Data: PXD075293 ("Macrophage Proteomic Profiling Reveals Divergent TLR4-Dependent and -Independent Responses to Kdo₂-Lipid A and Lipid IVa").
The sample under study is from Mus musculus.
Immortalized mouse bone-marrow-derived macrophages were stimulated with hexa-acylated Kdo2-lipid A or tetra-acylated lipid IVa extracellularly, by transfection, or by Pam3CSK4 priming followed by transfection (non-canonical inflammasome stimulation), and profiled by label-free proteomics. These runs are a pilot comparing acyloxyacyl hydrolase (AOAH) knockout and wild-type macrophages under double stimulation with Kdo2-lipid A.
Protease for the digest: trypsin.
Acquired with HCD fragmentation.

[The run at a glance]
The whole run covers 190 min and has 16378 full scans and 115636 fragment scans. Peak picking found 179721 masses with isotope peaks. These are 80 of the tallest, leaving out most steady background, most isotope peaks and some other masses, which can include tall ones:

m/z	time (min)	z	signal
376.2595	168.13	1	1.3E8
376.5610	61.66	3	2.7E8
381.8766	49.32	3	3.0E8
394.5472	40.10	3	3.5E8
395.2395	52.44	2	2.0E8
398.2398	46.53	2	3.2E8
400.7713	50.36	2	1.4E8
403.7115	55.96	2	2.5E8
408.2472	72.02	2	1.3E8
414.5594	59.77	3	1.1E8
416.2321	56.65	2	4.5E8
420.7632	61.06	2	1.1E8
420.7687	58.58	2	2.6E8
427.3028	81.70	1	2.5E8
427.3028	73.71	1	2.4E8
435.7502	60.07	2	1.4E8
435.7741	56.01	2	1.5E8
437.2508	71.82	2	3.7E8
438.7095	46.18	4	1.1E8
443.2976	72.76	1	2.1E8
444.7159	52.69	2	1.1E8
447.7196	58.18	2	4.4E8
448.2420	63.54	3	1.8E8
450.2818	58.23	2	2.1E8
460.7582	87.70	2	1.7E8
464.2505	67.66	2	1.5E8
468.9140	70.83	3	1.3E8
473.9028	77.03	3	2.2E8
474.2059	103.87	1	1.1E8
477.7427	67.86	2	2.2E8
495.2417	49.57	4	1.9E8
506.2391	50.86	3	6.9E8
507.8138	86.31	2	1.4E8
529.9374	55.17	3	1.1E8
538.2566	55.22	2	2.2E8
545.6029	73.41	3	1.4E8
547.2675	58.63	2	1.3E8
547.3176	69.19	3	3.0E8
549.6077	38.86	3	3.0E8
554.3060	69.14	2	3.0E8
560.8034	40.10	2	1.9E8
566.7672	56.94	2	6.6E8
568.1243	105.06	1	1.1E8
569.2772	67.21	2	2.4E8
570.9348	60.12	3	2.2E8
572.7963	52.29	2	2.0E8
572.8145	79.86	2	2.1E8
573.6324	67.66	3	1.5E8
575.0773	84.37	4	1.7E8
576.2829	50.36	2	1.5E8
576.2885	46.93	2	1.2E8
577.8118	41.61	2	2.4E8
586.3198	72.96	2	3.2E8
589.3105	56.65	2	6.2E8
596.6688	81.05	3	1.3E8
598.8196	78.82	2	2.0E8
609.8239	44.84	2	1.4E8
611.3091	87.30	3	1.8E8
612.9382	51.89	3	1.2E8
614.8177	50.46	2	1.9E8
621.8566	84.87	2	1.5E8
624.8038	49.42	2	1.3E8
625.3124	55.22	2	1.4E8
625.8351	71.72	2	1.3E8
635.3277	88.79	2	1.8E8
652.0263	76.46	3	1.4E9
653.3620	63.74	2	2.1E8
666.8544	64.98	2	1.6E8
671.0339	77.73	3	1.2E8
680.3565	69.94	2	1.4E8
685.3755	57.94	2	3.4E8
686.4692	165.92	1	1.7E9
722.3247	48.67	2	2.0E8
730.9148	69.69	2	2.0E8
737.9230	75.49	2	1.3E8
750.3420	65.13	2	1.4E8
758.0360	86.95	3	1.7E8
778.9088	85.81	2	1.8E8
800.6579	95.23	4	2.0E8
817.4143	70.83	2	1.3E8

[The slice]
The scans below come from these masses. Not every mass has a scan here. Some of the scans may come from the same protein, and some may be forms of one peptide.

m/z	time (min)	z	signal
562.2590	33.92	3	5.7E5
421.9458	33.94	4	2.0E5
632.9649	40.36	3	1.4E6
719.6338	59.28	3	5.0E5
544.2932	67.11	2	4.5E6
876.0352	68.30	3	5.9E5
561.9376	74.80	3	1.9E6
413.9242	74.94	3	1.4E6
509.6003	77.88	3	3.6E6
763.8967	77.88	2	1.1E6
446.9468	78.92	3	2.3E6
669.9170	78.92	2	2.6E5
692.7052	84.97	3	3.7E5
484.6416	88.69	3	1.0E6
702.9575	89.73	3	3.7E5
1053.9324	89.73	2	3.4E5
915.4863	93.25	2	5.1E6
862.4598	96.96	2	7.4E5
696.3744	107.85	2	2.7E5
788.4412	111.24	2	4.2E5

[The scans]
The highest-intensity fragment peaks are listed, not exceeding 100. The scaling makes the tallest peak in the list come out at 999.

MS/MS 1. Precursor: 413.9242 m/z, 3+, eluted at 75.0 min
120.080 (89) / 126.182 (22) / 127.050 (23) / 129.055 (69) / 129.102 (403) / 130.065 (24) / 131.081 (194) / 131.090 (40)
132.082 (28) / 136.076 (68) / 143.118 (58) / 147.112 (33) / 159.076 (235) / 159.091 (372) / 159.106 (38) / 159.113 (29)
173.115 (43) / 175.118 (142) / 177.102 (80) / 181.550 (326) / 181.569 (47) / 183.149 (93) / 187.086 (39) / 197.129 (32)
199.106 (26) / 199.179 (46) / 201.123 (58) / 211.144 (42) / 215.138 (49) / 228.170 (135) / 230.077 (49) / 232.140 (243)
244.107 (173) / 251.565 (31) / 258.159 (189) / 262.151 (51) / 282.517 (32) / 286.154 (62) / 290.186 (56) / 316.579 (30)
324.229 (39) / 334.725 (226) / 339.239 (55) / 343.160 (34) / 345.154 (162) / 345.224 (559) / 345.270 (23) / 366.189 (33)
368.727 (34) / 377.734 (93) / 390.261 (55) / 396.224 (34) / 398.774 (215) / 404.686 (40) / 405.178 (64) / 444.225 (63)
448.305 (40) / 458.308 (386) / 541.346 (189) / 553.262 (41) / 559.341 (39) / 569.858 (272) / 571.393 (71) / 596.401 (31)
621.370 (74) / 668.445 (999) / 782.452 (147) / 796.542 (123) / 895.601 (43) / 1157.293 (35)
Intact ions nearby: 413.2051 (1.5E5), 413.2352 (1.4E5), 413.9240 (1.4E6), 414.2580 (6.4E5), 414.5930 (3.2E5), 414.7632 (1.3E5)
Potential peptides:
- TGWVKPIIIGR (0.99)
Source protein: Isocitrate dehydrogenase [NADP] cytoplasmic (Idh1, O88844)
Peak assignments: y1 (175.118); y2 (232.140); y3 (345.224); y3(2+) (173.115); y4 (458.308); y5 (571.393); y6 (668.445); y6(2+) (334.725); y7 (796.542); y7(2+) (398.774); y8 (895.601); y8(2+) (448.305); y9(2+) (541.346); y10(2+) (569.858); b2 (159.076); b3 (345.154); b4 (444.225); b7 (782.452); y7-17(2+) (390.261); a2 (131.081); int PI-28 (183.149); int PI (211.144); int VK (228.170); int GW (244.107); int WV-28 (258.159); int WV (286.154); int PII (324.229); int KPI (339.239); imm W (159.091)

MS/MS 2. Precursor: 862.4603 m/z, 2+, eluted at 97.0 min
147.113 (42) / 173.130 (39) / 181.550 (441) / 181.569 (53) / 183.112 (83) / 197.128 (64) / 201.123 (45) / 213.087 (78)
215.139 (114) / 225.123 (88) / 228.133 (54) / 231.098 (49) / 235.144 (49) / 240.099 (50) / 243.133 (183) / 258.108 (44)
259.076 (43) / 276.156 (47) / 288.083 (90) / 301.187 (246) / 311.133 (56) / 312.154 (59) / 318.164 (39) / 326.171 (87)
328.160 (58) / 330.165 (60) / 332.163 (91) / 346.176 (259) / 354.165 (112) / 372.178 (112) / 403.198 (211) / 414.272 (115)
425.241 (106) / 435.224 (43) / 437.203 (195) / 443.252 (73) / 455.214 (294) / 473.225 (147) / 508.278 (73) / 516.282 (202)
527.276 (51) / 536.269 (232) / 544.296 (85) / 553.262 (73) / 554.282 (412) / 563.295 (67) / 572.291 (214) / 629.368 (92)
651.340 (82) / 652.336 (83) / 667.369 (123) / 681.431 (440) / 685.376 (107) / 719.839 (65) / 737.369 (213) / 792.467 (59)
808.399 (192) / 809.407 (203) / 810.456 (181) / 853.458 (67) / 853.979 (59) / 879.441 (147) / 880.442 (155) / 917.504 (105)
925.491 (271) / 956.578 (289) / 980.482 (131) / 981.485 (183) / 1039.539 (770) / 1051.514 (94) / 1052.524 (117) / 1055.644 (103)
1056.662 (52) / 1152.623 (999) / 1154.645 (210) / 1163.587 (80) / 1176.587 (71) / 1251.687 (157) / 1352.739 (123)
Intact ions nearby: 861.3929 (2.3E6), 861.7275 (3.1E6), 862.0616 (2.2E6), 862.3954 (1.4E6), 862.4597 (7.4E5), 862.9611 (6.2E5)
Potential peptides:
- ELETVLNDEPGLLGPK (0.99)
Source protein: Nck-associated protein 1-like (Nckap1l, Q8K1X4)
Peak assignments: y1 (147.113); y3 (301.187); y4 (414.272); y7 (681.431); y9 (925.491); y10 (1039.539); y11 (1152.623); y12 (1251.687); y13 (1352.739); b2 (243.133); b3 (372.178); b4 (473.225); b5 (572.291); b6 (685.376); y8-18 (792.467); b2-18 (225.123); b3-18 (354.165); b4-18 (455.214); b5-18 (554.282); b6-18 (667.369); a2 (215.139); a5 (544.296); prec-18(2+) (853.458); int TV-28 (173.130); int TV-18 (183.112); int TV (201.123); int ET-18 (213.087); int LN (228.133); int ET (231.098); int ETV-18 (312.154); int ETV (330.165); int LETV (443.252)

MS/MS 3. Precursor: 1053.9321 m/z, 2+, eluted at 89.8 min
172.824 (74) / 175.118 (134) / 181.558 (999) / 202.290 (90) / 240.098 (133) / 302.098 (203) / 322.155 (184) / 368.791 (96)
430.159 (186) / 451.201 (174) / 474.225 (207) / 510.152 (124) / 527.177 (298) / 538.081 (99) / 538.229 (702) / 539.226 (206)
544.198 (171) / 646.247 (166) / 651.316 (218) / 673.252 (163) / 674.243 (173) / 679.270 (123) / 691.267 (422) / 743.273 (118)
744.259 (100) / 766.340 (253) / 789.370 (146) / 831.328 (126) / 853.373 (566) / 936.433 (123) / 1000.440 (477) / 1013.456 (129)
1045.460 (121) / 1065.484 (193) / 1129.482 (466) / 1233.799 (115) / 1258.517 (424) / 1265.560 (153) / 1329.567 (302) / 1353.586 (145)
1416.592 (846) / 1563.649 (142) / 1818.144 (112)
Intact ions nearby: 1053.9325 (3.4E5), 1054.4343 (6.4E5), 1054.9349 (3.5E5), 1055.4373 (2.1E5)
Potential peptides:
- DGEQNFSAEEFSDISEM[Oxidation]R (0.99)
Source protein: Nck-associated protein 1-like (Nckap1l, Q8K1X4)
Peak assignments: y1 (175.118); y2 (322.155); y3 (451.201); y4 (538.229); y5 (651.316); y6 (766.340); y7 (853.373); y8 (1000.440); y9 (1129.482); y10 (1258.517); y11 (1329.567); y12 (1416.592); y13 (1563.649); b3 (302.098); b4 (430.159); b5 (544.198); b6 (691.267); y7-64 (789.370); y9-64 (1065.484); y11-64 (1265.560); b5-17 (527.177); b6-18 (673.252); b6-17 (674.243); b8-18 (831.328)

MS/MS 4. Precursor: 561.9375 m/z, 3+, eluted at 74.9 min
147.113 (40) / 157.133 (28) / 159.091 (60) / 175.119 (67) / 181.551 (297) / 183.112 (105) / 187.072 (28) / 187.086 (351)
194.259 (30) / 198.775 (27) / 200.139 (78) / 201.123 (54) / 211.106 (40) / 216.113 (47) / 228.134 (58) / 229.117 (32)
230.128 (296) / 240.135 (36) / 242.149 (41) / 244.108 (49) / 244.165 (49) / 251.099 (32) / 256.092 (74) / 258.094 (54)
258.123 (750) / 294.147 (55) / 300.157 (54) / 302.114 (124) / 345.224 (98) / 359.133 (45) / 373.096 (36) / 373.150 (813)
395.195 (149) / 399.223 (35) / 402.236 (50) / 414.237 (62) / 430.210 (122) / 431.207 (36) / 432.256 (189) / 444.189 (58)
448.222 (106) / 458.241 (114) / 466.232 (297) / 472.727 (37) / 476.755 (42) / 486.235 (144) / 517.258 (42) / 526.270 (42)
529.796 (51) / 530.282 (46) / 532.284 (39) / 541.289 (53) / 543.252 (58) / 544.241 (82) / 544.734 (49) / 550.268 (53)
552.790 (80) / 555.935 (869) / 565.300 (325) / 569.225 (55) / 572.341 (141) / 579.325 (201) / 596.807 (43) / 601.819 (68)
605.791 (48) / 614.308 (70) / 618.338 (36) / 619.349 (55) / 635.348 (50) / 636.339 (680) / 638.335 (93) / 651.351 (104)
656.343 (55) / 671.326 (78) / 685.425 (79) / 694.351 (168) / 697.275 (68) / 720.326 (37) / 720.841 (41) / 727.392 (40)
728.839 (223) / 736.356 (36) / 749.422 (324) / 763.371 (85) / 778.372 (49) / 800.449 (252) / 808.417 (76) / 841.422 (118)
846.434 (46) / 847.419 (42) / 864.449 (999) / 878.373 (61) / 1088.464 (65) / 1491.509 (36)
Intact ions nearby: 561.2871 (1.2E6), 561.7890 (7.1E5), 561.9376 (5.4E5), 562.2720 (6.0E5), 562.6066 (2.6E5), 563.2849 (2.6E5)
Potential peptides:
- QVDNEEKFDFSGLR (0.99)
Source protein: Nck-associated protein 1-like (Nckap1l, Q8K1X4)
Peak assignments: y1 (175.119); y3 (345.224); y4 (432.256); y5 (579.325); y6 (694.351); y7 (841.422); y10(2+) (614.308); y11(2+) (671.326); y12(2+) (728.839); y13(2+) (778.372); b2 (228.134); y10-17(2+) (605.791); y12-17(2+) (720.326); b2-17 (211.106); b5-17 (569.225); b6-18 (697.275); b9-18(2+) (544.241); b9-17(2+) (544.734); a2 (200.139); prec-18(3+) (555.935)
Apparently also in the isolation window: AWDIAVATM[Oxidation]K/2 at m/z 561.29, with y1 (147.113); b2 (258.123); y2 (294.147); b3 (373.150); y3 (395.195); y4 (466.232); b4 (486.235); y5 (565.300); y6 (636.339); b6 (656.343); y7 (749.422); y8 (864.449)

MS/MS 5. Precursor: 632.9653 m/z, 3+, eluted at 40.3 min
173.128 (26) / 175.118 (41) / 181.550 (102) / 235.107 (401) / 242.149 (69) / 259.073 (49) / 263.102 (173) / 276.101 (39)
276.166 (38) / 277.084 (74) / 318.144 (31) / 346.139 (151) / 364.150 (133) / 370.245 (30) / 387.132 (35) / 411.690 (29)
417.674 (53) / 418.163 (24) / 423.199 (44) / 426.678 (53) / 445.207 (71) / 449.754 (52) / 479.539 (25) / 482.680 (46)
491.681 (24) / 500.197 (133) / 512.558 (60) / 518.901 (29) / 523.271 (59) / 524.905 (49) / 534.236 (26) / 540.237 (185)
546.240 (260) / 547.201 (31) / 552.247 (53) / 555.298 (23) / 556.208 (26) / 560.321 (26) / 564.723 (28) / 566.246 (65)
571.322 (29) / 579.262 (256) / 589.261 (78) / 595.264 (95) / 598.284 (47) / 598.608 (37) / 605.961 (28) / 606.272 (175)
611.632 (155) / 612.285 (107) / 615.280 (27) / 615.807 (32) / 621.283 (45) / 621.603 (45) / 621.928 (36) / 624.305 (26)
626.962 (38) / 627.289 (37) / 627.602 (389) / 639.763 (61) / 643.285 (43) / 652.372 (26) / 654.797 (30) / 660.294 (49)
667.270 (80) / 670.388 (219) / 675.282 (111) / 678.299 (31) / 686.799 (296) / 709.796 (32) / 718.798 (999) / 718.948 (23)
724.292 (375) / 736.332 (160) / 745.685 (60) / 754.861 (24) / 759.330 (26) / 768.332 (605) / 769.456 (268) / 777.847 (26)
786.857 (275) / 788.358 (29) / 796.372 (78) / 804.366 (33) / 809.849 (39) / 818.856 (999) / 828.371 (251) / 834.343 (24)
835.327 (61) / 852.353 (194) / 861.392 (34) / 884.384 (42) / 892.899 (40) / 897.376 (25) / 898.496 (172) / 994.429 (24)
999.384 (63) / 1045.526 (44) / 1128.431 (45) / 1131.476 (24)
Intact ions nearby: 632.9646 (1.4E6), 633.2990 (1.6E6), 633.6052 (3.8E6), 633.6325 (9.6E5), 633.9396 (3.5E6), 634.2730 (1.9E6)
Potential peptides:
- KIQGGSVVEM[Oxidation]QGDEM[Oxidation]TR (0.99)
Source protein: Isocitrate dehydrogenase [NADP] cytoplasmic (Idh1, O88844)
Peak assignments: y1 (175.118); y2 (276.166); y3 (423.199); y4 (552.247); y5 (667.270); y6 (724.292); y7 (852.353); y7(2+) (426.678); y8 (999.384); y8(2+) (500.197); y9 (1128.431); y9(2+) (564.723); b3 (370.245); b6 (571.322); b7 (670.388); b8 (769.456); b9 (898.496); b9(2+) (449.754); b10 (1045.526); b10(2+) (523.271); b12(2+) (615.807); y4-18 (534.236); y6-64 (660.294); y7-64 (788.358); y7-18 (834.343); y7-17 (835.327); y7-18(2+) (417.674); y7-17(2+) (418.163); y8-17(2+) (491.681); y9-17(2+) (556.208); b7-18 (652.372); prec-64(3+) (611.632); prec-18(3+) (626.962); prec-17(3+) (627.289)

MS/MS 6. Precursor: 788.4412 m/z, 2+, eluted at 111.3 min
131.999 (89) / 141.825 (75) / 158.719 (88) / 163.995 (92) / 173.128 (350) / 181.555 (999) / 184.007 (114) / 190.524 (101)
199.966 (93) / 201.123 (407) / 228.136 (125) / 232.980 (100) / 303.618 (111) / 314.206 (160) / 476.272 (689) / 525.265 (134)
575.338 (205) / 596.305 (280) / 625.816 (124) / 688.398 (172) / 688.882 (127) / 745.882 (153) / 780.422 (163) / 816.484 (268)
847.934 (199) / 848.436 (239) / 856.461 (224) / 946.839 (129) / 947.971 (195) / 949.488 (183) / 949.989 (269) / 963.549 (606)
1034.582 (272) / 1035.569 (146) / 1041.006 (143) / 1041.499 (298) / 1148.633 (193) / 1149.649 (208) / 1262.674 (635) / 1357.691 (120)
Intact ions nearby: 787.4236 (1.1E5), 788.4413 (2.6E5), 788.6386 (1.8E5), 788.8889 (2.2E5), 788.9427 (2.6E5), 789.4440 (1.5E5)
Potential peptides:
- SLINNAFQLVSIEK (0.99)
Source protein: Endoplasmic reticulum aminopeptidase 1 (Erap1, Q9EQH2)
Peak assignments: y4 (476.272); y5 (575.338); y7 (816.484); y8 (963.549); y9 (1034.582); y10 (1148.633); y11 (1262.674); b2 (201.123); b3 (314.206); b5-17 (525.265); b6-17 (596.305); a2 (173.128); int IN (228.136)

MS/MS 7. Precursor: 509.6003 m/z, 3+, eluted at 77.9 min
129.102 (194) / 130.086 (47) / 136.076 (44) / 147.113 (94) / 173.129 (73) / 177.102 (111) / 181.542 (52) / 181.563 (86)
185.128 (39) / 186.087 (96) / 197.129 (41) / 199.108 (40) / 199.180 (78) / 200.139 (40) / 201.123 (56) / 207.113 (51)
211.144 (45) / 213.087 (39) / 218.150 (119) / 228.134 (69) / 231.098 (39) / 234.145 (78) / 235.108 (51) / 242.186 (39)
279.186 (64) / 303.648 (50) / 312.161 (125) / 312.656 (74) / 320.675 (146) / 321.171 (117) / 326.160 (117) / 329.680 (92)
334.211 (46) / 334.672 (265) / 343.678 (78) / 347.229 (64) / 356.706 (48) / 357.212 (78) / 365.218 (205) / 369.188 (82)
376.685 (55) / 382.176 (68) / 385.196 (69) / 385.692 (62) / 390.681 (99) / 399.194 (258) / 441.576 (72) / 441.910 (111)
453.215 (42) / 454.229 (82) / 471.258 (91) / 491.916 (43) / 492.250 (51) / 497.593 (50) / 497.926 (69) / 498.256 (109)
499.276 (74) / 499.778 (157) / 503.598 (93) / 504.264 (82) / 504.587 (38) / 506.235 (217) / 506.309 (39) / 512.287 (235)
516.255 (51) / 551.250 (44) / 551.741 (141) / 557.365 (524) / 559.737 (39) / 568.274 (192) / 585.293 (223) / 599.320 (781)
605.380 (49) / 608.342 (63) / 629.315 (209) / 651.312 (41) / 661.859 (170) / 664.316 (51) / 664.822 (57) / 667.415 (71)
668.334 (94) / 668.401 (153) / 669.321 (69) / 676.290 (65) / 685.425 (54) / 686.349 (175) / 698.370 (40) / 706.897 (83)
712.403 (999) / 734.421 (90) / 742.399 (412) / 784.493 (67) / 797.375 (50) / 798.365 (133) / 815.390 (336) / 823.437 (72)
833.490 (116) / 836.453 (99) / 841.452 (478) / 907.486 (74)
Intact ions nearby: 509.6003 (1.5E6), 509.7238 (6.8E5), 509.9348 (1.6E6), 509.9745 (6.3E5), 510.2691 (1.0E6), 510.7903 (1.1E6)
Potential peptides:
- KLDNNTELSFFAK (0.99)
Source protein: Isocitrate dehydrogenase [NADP] cytoplasmic (Idh1, O88844)
Peak assignments: y1 (147.113); y2 (218.150); y3 (365.218); y4 (512.287); y5 (599.320); y6 (712.403); y6(2+) (356.706); y7 (841.452); b2 (242.186); b3 (357.212); b4 (471.258); b5 (585.293); b6 (686.349); b6(2+) (343.678); b7 (815.390); y1-18 (129.102); y1-17 (130.086); y2-18 (200.139); y2-17 (201.123); y7-18 (823.437); b4-17 (454.229); b5-17 (568.274); b6-18 (668.334); b6-17 (669.321); b6-18(2+) (334.672); b7-18 (797.375); b7-17 (798.365); b7-18(2+) (399.194); prec-18(3+) (503.598); int SF-28 (207.113); int TE-18 (213.087); int TE (231.098); int SF (235.108); int SFF (382.176); int SFFA (453.215)

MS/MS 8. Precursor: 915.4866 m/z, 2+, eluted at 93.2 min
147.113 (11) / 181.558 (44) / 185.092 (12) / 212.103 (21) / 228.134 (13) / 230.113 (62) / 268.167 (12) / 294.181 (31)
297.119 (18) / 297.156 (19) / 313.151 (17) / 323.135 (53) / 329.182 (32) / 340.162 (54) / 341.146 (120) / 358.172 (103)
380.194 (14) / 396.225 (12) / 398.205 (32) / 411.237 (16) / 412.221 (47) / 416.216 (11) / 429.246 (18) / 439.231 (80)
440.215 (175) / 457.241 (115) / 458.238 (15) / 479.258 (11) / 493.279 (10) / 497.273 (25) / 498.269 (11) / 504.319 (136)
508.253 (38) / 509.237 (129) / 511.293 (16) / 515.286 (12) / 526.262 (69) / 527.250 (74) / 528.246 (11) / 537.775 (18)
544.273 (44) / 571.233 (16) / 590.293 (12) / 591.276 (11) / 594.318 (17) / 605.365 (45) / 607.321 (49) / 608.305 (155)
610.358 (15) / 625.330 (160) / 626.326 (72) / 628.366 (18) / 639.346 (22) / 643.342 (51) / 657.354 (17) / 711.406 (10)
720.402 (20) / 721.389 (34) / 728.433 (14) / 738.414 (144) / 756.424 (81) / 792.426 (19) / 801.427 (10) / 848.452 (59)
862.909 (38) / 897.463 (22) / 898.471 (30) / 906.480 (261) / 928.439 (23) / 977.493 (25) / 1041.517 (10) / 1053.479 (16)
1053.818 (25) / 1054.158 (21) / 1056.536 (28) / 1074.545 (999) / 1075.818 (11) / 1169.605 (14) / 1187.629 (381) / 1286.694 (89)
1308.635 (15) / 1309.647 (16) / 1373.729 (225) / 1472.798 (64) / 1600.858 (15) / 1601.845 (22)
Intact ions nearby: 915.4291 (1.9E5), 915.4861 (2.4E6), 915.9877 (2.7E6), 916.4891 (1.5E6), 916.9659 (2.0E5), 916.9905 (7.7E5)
Potential peptides:
- QTQVSVLPEGGETPLFK (0.99)
Source protein: Gelsolin (Gsn, P13020)
Peak assignments: y1 (147.113); y2 (294.181); y4 (504.319); y5 (605.365); y8 (848.452); y9 (977.493); y10 (1074.545); y10(2+) (537.775); y11 (1187.629); y11(2+) (594.318); y12 (1286.694); y13 (1373.729); y14 (1472.798); y15 (1600.858); b2 (230.113); b3 (358.172); b4 (457.241); b5 (544.273); b6 (643.342); b7 (756.424); y8-17(2+) (416.216); y10-18 (1056.536); y15-17(2+) (792.426); b2-18 (212.103); b3-18 (340.162); b3-17 (341.146); b4-18 (439.231); b4-17 (440.215); b5-18 (526.262); b5-17 (527.250); b6-18 (625.330); b7-18 (738.414); b13-18 (1308.635); a4 (429.246); a7 (728.433); prec-18(2+) (906.480); int QV (228.134); int TQV (329.182); int PEGGET (571.233); b13-18+i (1309.647)

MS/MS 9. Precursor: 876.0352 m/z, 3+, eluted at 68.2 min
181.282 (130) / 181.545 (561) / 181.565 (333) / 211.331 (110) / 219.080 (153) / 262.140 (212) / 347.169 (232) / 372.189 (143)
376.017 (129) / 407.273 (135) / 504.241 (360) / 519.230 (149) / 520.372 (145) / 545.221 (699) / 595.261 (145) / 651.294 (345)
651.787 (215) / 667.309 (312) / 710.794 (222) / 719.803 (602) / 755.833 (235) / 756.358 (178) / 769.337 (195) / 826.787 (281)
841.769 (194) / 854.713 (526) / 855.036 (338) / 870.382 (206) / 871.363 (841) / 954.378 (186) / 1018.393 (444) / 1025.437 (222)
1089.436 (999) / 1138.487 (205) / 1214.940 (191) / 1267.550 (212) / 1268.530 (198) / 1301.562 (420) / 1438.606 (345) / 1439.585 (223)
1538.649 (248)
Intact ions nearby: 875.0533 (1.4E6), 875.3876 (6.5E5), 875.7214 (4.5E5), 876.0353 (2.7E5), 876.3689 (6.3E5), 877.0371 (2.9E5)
Potential peptides:
- VTYM[Oxidation]VHDFEEGGGVAMGM[Dioxidation]YNQDK (0.20)
- VTYM[Oxidation]VHDFEEGGGVAM[Dioxidation]GMYNQDK (0.20)
- something else (0.60)
The peaks do not settle the modification site.
Source protein: Isocitrate dehydrogenase [NADP] cytoplasmic (Idh1, O88844), if the peptide is right
Peak assignments for the first candidate: y2 (262.140); y4 (504.241); y5 (667.309); y8 (1018.393); y9 (1089.436); y9(2+) (545.221); y12(2+) (651.787); b9 (1138.487); b10 (1267.550); b13 (1438.606); b13(2+) (719.803); b14(2+) (769.337); b16(2+) (870.382); y3-18 (372.189); b13-18(2+) (710.794)

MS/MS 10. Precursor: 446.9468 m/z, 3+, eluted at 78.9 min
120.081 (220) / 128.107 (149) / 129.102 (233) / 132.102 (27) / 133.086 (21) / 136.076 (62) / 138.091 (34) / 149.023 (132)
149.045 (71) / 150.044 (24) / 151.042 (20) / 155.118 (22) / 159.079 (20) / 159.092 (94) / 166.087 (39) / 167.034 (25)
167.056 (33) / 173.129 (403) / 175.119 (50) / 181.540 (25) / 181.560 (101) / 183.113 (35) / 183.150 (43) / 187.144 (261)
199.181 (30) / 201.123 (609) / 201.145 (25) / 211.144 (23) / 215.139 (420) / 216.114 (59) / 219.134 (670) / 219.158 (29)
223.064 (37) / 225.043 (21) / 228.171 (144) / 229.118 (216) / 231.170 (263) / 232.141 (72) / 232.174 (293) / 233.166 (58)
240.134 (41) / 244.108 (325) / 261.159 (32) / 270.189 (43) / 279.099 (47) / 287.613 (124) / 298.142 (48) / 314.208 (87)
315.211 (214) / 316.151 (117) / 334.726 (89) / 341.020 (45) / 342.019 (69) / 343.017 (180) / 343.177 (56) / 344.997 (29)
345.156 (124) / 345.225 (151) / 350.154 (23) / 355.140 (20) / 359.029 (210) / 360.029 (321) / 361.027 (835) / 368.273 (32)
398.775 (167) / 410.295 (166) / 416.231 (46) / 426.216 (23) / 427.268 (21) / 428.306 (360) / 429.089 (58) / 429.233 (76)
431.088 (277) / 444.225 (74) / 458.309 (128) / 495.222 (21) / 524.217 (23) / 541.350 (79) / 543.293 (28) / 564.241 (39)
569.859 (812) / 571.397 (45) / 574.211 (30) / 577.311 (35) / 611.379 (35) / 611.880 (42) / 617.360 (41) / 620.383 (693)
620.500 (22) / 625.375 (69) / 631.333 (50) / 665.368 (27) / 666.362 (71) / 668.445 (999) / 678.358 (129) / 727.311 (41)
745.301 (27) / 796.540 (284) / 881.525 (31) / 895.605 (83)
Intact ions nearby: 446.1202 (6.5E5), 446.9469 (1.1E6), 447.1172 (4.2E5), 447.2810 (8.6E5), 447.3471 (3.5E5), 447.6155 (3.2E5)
Against scan 1, the neutral mass is about 99.07 Da heavier. Shared peaks include that scan's y5, y6, y6(2+), y7, y7(2+), y8, y9(2+) and y10(2+). Moved by the same mass: that scan's b3 to 444.225 (b4 here), b4 to 543.293 (b5 here), b7 to 881.525 (b8 here).
Potential peptides:
- VTGWVKPIIIGR (0.99)
Source protein: Isocitrate dehydrogenase [NADP] cytoplasmic (Idh1, O88844)
Peak assignments: y1 (175.119); y2 (232.141); y3 (345.225); y4 (458.309); y5 (571.397); y6 (668.445); y6(2+) (334.726); y7 (796.540); y7(2+) (398.775); y8 (895.605); y9(2+) (541.350); y10(2+) (569.859); y11(2+) (620.383); b2 (201.123); b4 (444.225); b5 (543.293); b8 (881.525); y11-18(2+) (611.379); b2-18 (183.113); b3-18 (240.134); b4-18 (426.216); a2 (173.129); a4 (416.231); int GWV (343.177); int TGW (345.156); imm W (159.092); y11-18(2+)+i (611.880)

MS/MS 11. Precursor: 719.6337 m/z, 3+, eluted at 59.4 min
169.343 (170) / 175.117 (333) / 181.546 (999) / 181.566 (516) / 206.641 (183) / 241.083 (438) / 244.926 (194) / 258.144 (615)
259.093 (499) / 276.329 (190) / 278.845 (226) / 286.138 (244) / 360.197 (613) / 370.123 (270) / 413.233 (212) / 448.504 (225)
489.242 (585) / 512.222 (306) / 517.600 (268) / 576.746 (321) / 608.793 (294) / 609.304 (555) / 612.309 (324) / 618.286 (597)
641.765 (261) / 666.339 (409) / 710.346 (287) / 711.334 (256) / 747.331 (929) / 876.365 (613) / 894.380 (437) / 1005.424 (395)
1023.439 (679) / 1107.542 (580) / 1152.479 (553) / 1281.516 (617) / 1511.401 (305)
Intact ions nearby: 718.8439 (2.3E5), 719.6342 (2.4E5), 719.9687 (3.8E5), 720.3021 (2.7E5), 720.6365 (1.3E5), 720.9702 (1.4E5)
Potential peptides:
- D[Carbamidomethyl]LIHDQDEEEEEEEGQR (0.40)
- [Carbamidomethyl]-DLIHDQDEEEEEEEGQR (0.15)
- DLIH[Carbamidomethyl]DQDEEEEEEEGQR (0.05)
- something else (0.40)
The peaks do not settle the modification site.
Source protein: NSFL1 cofactor p47 (Nsfl1c, Q9CZ44), if the peptide is right
Peak assignments for the first candidate: y1 (175.117); y3 (360.197); y4 (489.242); y5 (618.286); y6 (747.331); y7 (876.365); y8 (1005.424); b2 (286.138); b7 (894.380); b8 (1023.439); b8(2+) (512.222); b9 (1152.479); b9(2+) (576.746); b10 (1281.516); a2 (258.144); int EE-18 (241.083); int EE (259.093)

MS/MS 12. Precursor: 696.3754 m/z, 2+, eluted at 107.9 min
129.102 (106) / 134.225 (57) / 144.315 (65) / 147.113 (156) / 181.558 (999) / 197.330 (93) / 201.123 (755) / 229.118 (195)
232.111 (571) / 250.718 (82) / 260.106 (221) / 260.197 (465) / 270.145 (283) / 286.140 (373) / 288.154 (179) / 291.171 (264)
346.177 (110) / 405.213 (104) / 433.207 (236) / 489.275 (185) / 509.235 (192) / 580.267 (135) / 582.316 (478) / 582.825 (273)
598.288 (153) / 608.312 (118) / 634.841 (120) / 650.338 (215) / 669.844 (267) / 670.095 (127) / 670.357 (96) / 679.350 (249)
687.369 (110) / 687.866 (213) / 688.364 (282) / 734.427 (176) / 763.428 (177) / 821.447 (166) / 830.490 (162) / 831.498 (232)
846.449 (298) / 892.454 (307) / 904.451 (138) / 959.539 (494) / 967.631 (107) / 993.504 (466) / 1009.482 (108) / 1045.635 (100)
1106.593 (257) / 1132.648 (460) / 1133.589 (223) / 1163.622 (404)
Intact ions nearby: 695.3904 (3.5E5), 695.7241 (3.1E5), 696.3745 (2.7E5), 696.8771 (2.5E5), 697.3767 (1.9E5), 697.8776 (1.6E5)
Potential peptides:
- DIGFLDDLKDLK (0.99)
Source protein: tRNA pseudouridine synthase Pus10 (Pus10, Q9D3U0)
Peak assignments: y1 (147.113); y2 (260.197); y7 (846.449); y8 (959.539); y9 (1106.593); y10 (1163.622); y10(2+) (582.316); b2 (229.118); b3 (286.140); b4 (433.207); y1-18 (129.102); a2 (201.123); a4 (405.213); prec-18(2+) (687.369); prec-17(2+) (687.866); prec-17(2+)+i (688.364)

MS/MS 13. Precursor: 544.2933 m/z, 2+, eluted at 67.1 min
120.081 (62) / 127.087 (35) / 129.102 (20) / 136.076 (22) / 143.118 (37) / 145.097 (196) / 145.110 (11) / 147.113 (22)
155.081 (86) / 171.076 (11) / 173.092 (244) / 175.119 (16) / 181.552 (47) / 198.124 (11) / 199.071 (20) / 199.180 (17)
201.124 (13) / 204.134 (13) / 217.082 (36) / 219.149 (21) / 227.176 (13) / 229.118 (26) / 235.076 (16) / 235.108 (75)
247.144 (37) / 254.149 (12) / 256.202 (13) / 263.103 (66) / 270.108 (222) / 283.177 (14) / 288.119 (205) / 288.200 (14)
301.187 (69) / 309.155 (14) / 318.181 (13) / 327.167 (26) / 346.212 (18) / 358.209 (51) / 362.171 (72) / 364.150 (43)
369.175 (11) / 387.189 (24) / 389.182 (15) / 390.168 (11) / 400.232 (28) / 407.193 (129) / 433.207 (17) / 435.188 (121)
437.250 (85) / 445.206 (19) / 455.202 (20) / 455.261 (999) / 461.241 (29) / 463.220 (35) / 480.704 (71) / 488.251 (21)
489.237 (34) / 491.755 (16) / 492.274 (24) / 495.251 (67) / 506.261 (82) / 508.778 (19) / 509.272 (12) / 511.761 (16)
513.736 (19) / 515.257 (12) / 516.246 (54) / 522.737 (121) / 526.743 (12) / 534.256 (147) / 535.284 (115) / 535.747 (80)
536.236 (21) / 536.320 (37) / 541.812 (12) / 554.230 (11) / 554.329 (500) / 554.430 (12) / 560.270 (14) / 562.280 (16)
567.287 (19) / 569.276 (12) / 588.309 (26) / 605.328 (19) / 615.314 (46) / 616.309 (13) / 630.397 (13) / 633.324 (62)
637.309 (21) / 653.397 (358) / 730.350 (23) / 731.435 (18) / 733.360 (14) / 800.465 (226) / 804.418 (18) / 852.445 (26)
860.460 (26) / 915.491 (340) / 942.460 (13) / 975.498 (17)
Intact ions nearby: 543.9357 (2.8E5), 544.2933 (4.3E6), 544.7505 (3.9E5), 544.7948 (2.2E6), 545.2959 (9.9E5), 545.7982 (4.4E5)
Potential peptides:
- ATDFVVPGPGK (0.99)
Source protein: Isocitrate dehydrogenase [NADP] cytoplasmic (Idh1, O88844)
Peak assignments: y1 (147.113); y2 (204.134); y3 (301.187); y4 (358.209); y5 (455.261); y6 (554.329); y7 (653.397); y8 (800.465); y9 (915.491); y10(2+) (508.778); b2 (173.092); b3 (288.119); b4 (435.188); b5 (534.256); b6 (633.324); y1-18 (129.102); y3-18 (283.177); b2-18 (155.081); b3-18 (270.108); b5-18 (516.246); b6-18 (615.314); a2 (145.097); a4 (407.193); a5 (506.261); a6 (605.328); prec-18(2+) (535.284); int TD-18 (199.071); int TD (217.082); int FV-28 (219.149); int DF-28 (235.108); int FV (247.144); int VPG (254.149); int DF (263.103); int PGPG (309.155); int FVV (346.212); int DFV (362.171); int TDF (364.150); int DFVV (461.241); int TDFV (463.220); imm F (120.081)

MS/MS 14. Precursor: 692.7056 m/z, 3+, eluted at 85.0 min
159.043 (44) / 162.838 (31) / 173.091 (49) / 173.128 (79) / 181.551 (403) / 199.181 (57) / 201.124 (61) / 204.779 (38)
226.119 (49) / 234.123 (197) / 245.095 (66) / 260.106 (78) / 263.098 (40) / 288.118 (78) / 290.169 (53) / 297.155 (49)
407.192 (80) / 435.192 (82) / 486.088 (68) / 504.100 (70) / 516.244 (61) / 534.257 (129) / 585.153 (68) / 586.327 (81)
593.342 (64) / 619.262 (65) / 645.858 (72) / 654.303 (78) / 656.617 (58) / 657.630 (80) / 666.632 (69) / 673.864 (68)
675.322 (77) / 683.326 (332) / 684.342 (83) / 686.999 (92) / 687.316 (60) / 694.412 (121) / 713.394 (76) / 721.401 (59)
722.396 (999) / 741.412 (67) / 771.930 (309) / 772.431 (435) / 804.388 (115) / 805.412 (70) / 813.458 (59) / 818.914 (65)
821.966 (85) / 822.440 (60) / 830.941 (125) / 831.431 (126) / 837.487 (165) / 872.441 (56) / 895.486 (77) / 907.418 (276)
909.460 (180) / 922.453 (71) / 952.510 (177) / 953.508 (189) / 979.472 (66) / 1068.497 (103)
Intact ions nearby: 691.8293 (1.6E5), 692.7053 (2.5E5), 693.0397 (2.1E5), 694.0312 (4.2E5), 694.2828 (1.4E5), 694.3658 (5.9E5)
Potential peptides: no peptide assigned

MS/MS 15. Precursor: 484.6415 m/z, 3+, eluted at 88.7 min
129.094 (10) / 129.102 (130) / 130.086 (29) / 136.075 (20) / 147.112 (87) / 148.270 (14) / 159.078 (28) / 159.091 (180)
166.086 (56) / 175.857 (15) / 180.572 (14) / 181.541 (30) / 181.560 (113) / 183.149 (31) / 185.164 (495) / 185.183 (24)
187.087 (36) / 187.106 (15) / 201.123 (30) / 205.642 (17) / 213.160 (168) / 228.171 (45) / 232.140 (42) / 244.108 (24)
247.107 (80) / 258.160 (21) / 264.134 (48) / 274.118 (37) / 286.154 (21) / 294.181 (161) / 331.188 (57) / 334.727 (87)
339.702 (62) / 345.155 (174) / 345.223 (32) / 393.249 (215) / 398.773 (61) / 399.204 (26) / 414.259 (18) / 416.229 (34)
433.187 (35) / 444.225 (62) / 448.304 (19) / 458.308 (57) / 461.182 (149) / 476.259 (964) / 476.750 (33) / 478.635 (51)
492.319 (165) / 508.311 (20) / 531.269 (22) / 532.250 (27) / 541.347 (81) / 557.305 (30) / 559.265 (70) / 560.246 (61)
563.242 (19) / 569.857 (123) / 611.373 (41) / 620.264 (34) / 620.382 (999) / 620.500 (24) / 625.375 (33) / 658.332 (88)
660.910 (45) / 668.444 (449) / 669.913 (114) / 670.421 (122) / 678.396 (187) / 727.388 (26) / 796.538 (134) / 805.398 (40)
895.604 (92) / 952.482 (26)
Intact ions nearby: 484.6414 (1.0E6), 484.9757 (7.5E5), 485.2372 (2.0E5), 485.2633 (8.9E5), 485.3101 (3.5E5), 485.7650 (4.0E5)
Compared with scan 10, the neutral mass is about 113.08 Da heavier. The peaks in common include scan 10's y6, y6(2+), y7, y7(2+), y8, y9(2+), y10(2+) and y11(2+). Shifted by that mass: scan 10's b4 to 557.305 (b5 here).
Potential peptides:
- LVTGWVKPIIIGR (0.99)
Source protein: Isocitrate dehydrogenase [NADP] cytoplasmic (Idh1, O88844)
Peak assignments: y2 (232.140); y3 (345.223); y4 (458.308); y6 (668.444); y6(2+) (334.727); y7 (796.538); y7(2+) (398.773); y8 (895.604); y8(2+) (448.304); y9(2+) (541.347); y10(2+) (569.857); y11(2+) (620.382); y12(2+) (669.913); b2 (213.160); b5 (557.305); y11-18(2+) (611.373); y12-18(2+) (660.910); a2 (185.164); prec-18(3+) (478.635); int TG (159.078); int VT (201.123); int VK (228.171); int GW (244.108); int WV-28 (258.160); int WV (286.154); int TGW (345.155); int VTGW (444.225); imm W (159.091); y12(2+)+i (670.421)

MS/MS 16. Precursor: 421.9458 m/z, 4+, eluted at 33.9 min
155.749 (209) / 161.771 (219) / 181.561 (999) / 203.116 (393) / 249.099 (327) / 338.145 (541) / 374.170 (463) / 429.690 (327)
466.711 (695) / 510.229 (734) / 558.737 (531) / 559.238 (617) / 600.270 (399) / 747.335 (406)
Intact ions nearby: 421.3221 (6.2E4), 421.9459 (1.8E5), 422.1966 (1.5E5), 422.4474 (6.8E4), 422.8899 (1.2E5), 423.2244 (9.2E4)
Potential peptides:
- EHAITNSGQFHC[Carbamidomethyl]QR (0.90)
Source protein: Nck-associated protein 1-like (Nckap1l, Q8K1X4)
Peak assignments: y4 (600.270); y5 (747.335); y5(2+) (374.170); y7(2+) (466.711); y8(2+) (510.229); b3 (338.145); y6-17(2+) (429.690); y9-17(2+) (558.737); b2-18 (249.099); y9-17(2+)+i (559.238)

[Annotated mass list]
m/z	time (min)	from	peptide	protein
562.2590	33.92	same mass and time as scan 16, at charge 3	EHAITNSGQFHC[Carbamidomethyl]QR	Nckap1l
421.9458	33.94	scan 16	EHAITNSGQFHC[Carbamidomethyl]QR	Nckap1l
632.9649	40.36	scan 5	KIQGGSVVEM[Oxidation]QGDEM[Oxidation]TR	Idh1
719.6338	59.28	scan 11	D[Carbamidomethyl]LIHDQDEEEEEEEGQR (only a guess)	Nsfl1c, if the peptide is right
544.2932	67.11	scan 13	ATDFVVPGPGK	Idh1
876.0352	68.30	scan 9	VTYM[Oxidation]VHDFEEGGGVAMGM[Dioxidation]YNQDK (only a guess)	Idh1, if the peptide is right
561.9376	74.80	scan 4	QVDNEEKFDFSGLR	Nckap1l
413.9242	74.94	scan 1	TGWVKPIIIGR	Idh1
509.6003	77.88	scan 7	KLDNNTELSFFAK	Idh1
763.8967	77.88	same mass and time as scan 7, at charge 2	KLDNNTELSFFAK	Idh1
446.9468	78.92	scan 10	VTGWVKPIIIGR	Idh1
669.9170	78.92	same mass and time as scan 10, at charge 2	VTGWVKPIIIGR	Idh1
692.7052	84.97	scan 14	unknown	-
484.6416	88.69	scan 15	LVTGWVKPIIIGR	Idh1
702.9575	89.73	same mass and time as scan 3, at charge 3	DGEQNFSAEEFSDISEM[Oxidation]R	Nckap1l
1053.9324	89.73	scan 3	DGEQNFSAEEFSDISEM[Oxidation]R	Nckap1l
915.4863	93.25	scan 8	QTQVSVLPEGGETPLFK	Gsn
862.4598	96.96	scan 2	ELETVLNDEPGLLGPK	Nckap1l
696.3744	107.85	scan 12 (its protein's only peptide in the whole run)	DIGFLDDLKDLK	Pus10 (rests on one peptide)
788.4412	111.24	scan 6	SLINNAFQLVSIEK	Erap1

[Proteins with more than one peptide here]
- Scans 1, 5, 7, 10, 13 and 15: 6 peptides of Isocitrate dehydrogenase [NADP] cytoplasmic (Idh1, O88844). These scans cover residues 4-20, 120-132, 141-151 and 345-357 of its 414 residues. Scan 9 may belong here too.
- Scans 2, 3, 4 and 16: 4 peptides of Nck-associated protein 1-like (Nckap1l, Q8K1X4). These scans cover residues 327-340, 350-365, 473-486 and 821-838 of its 1134 residues.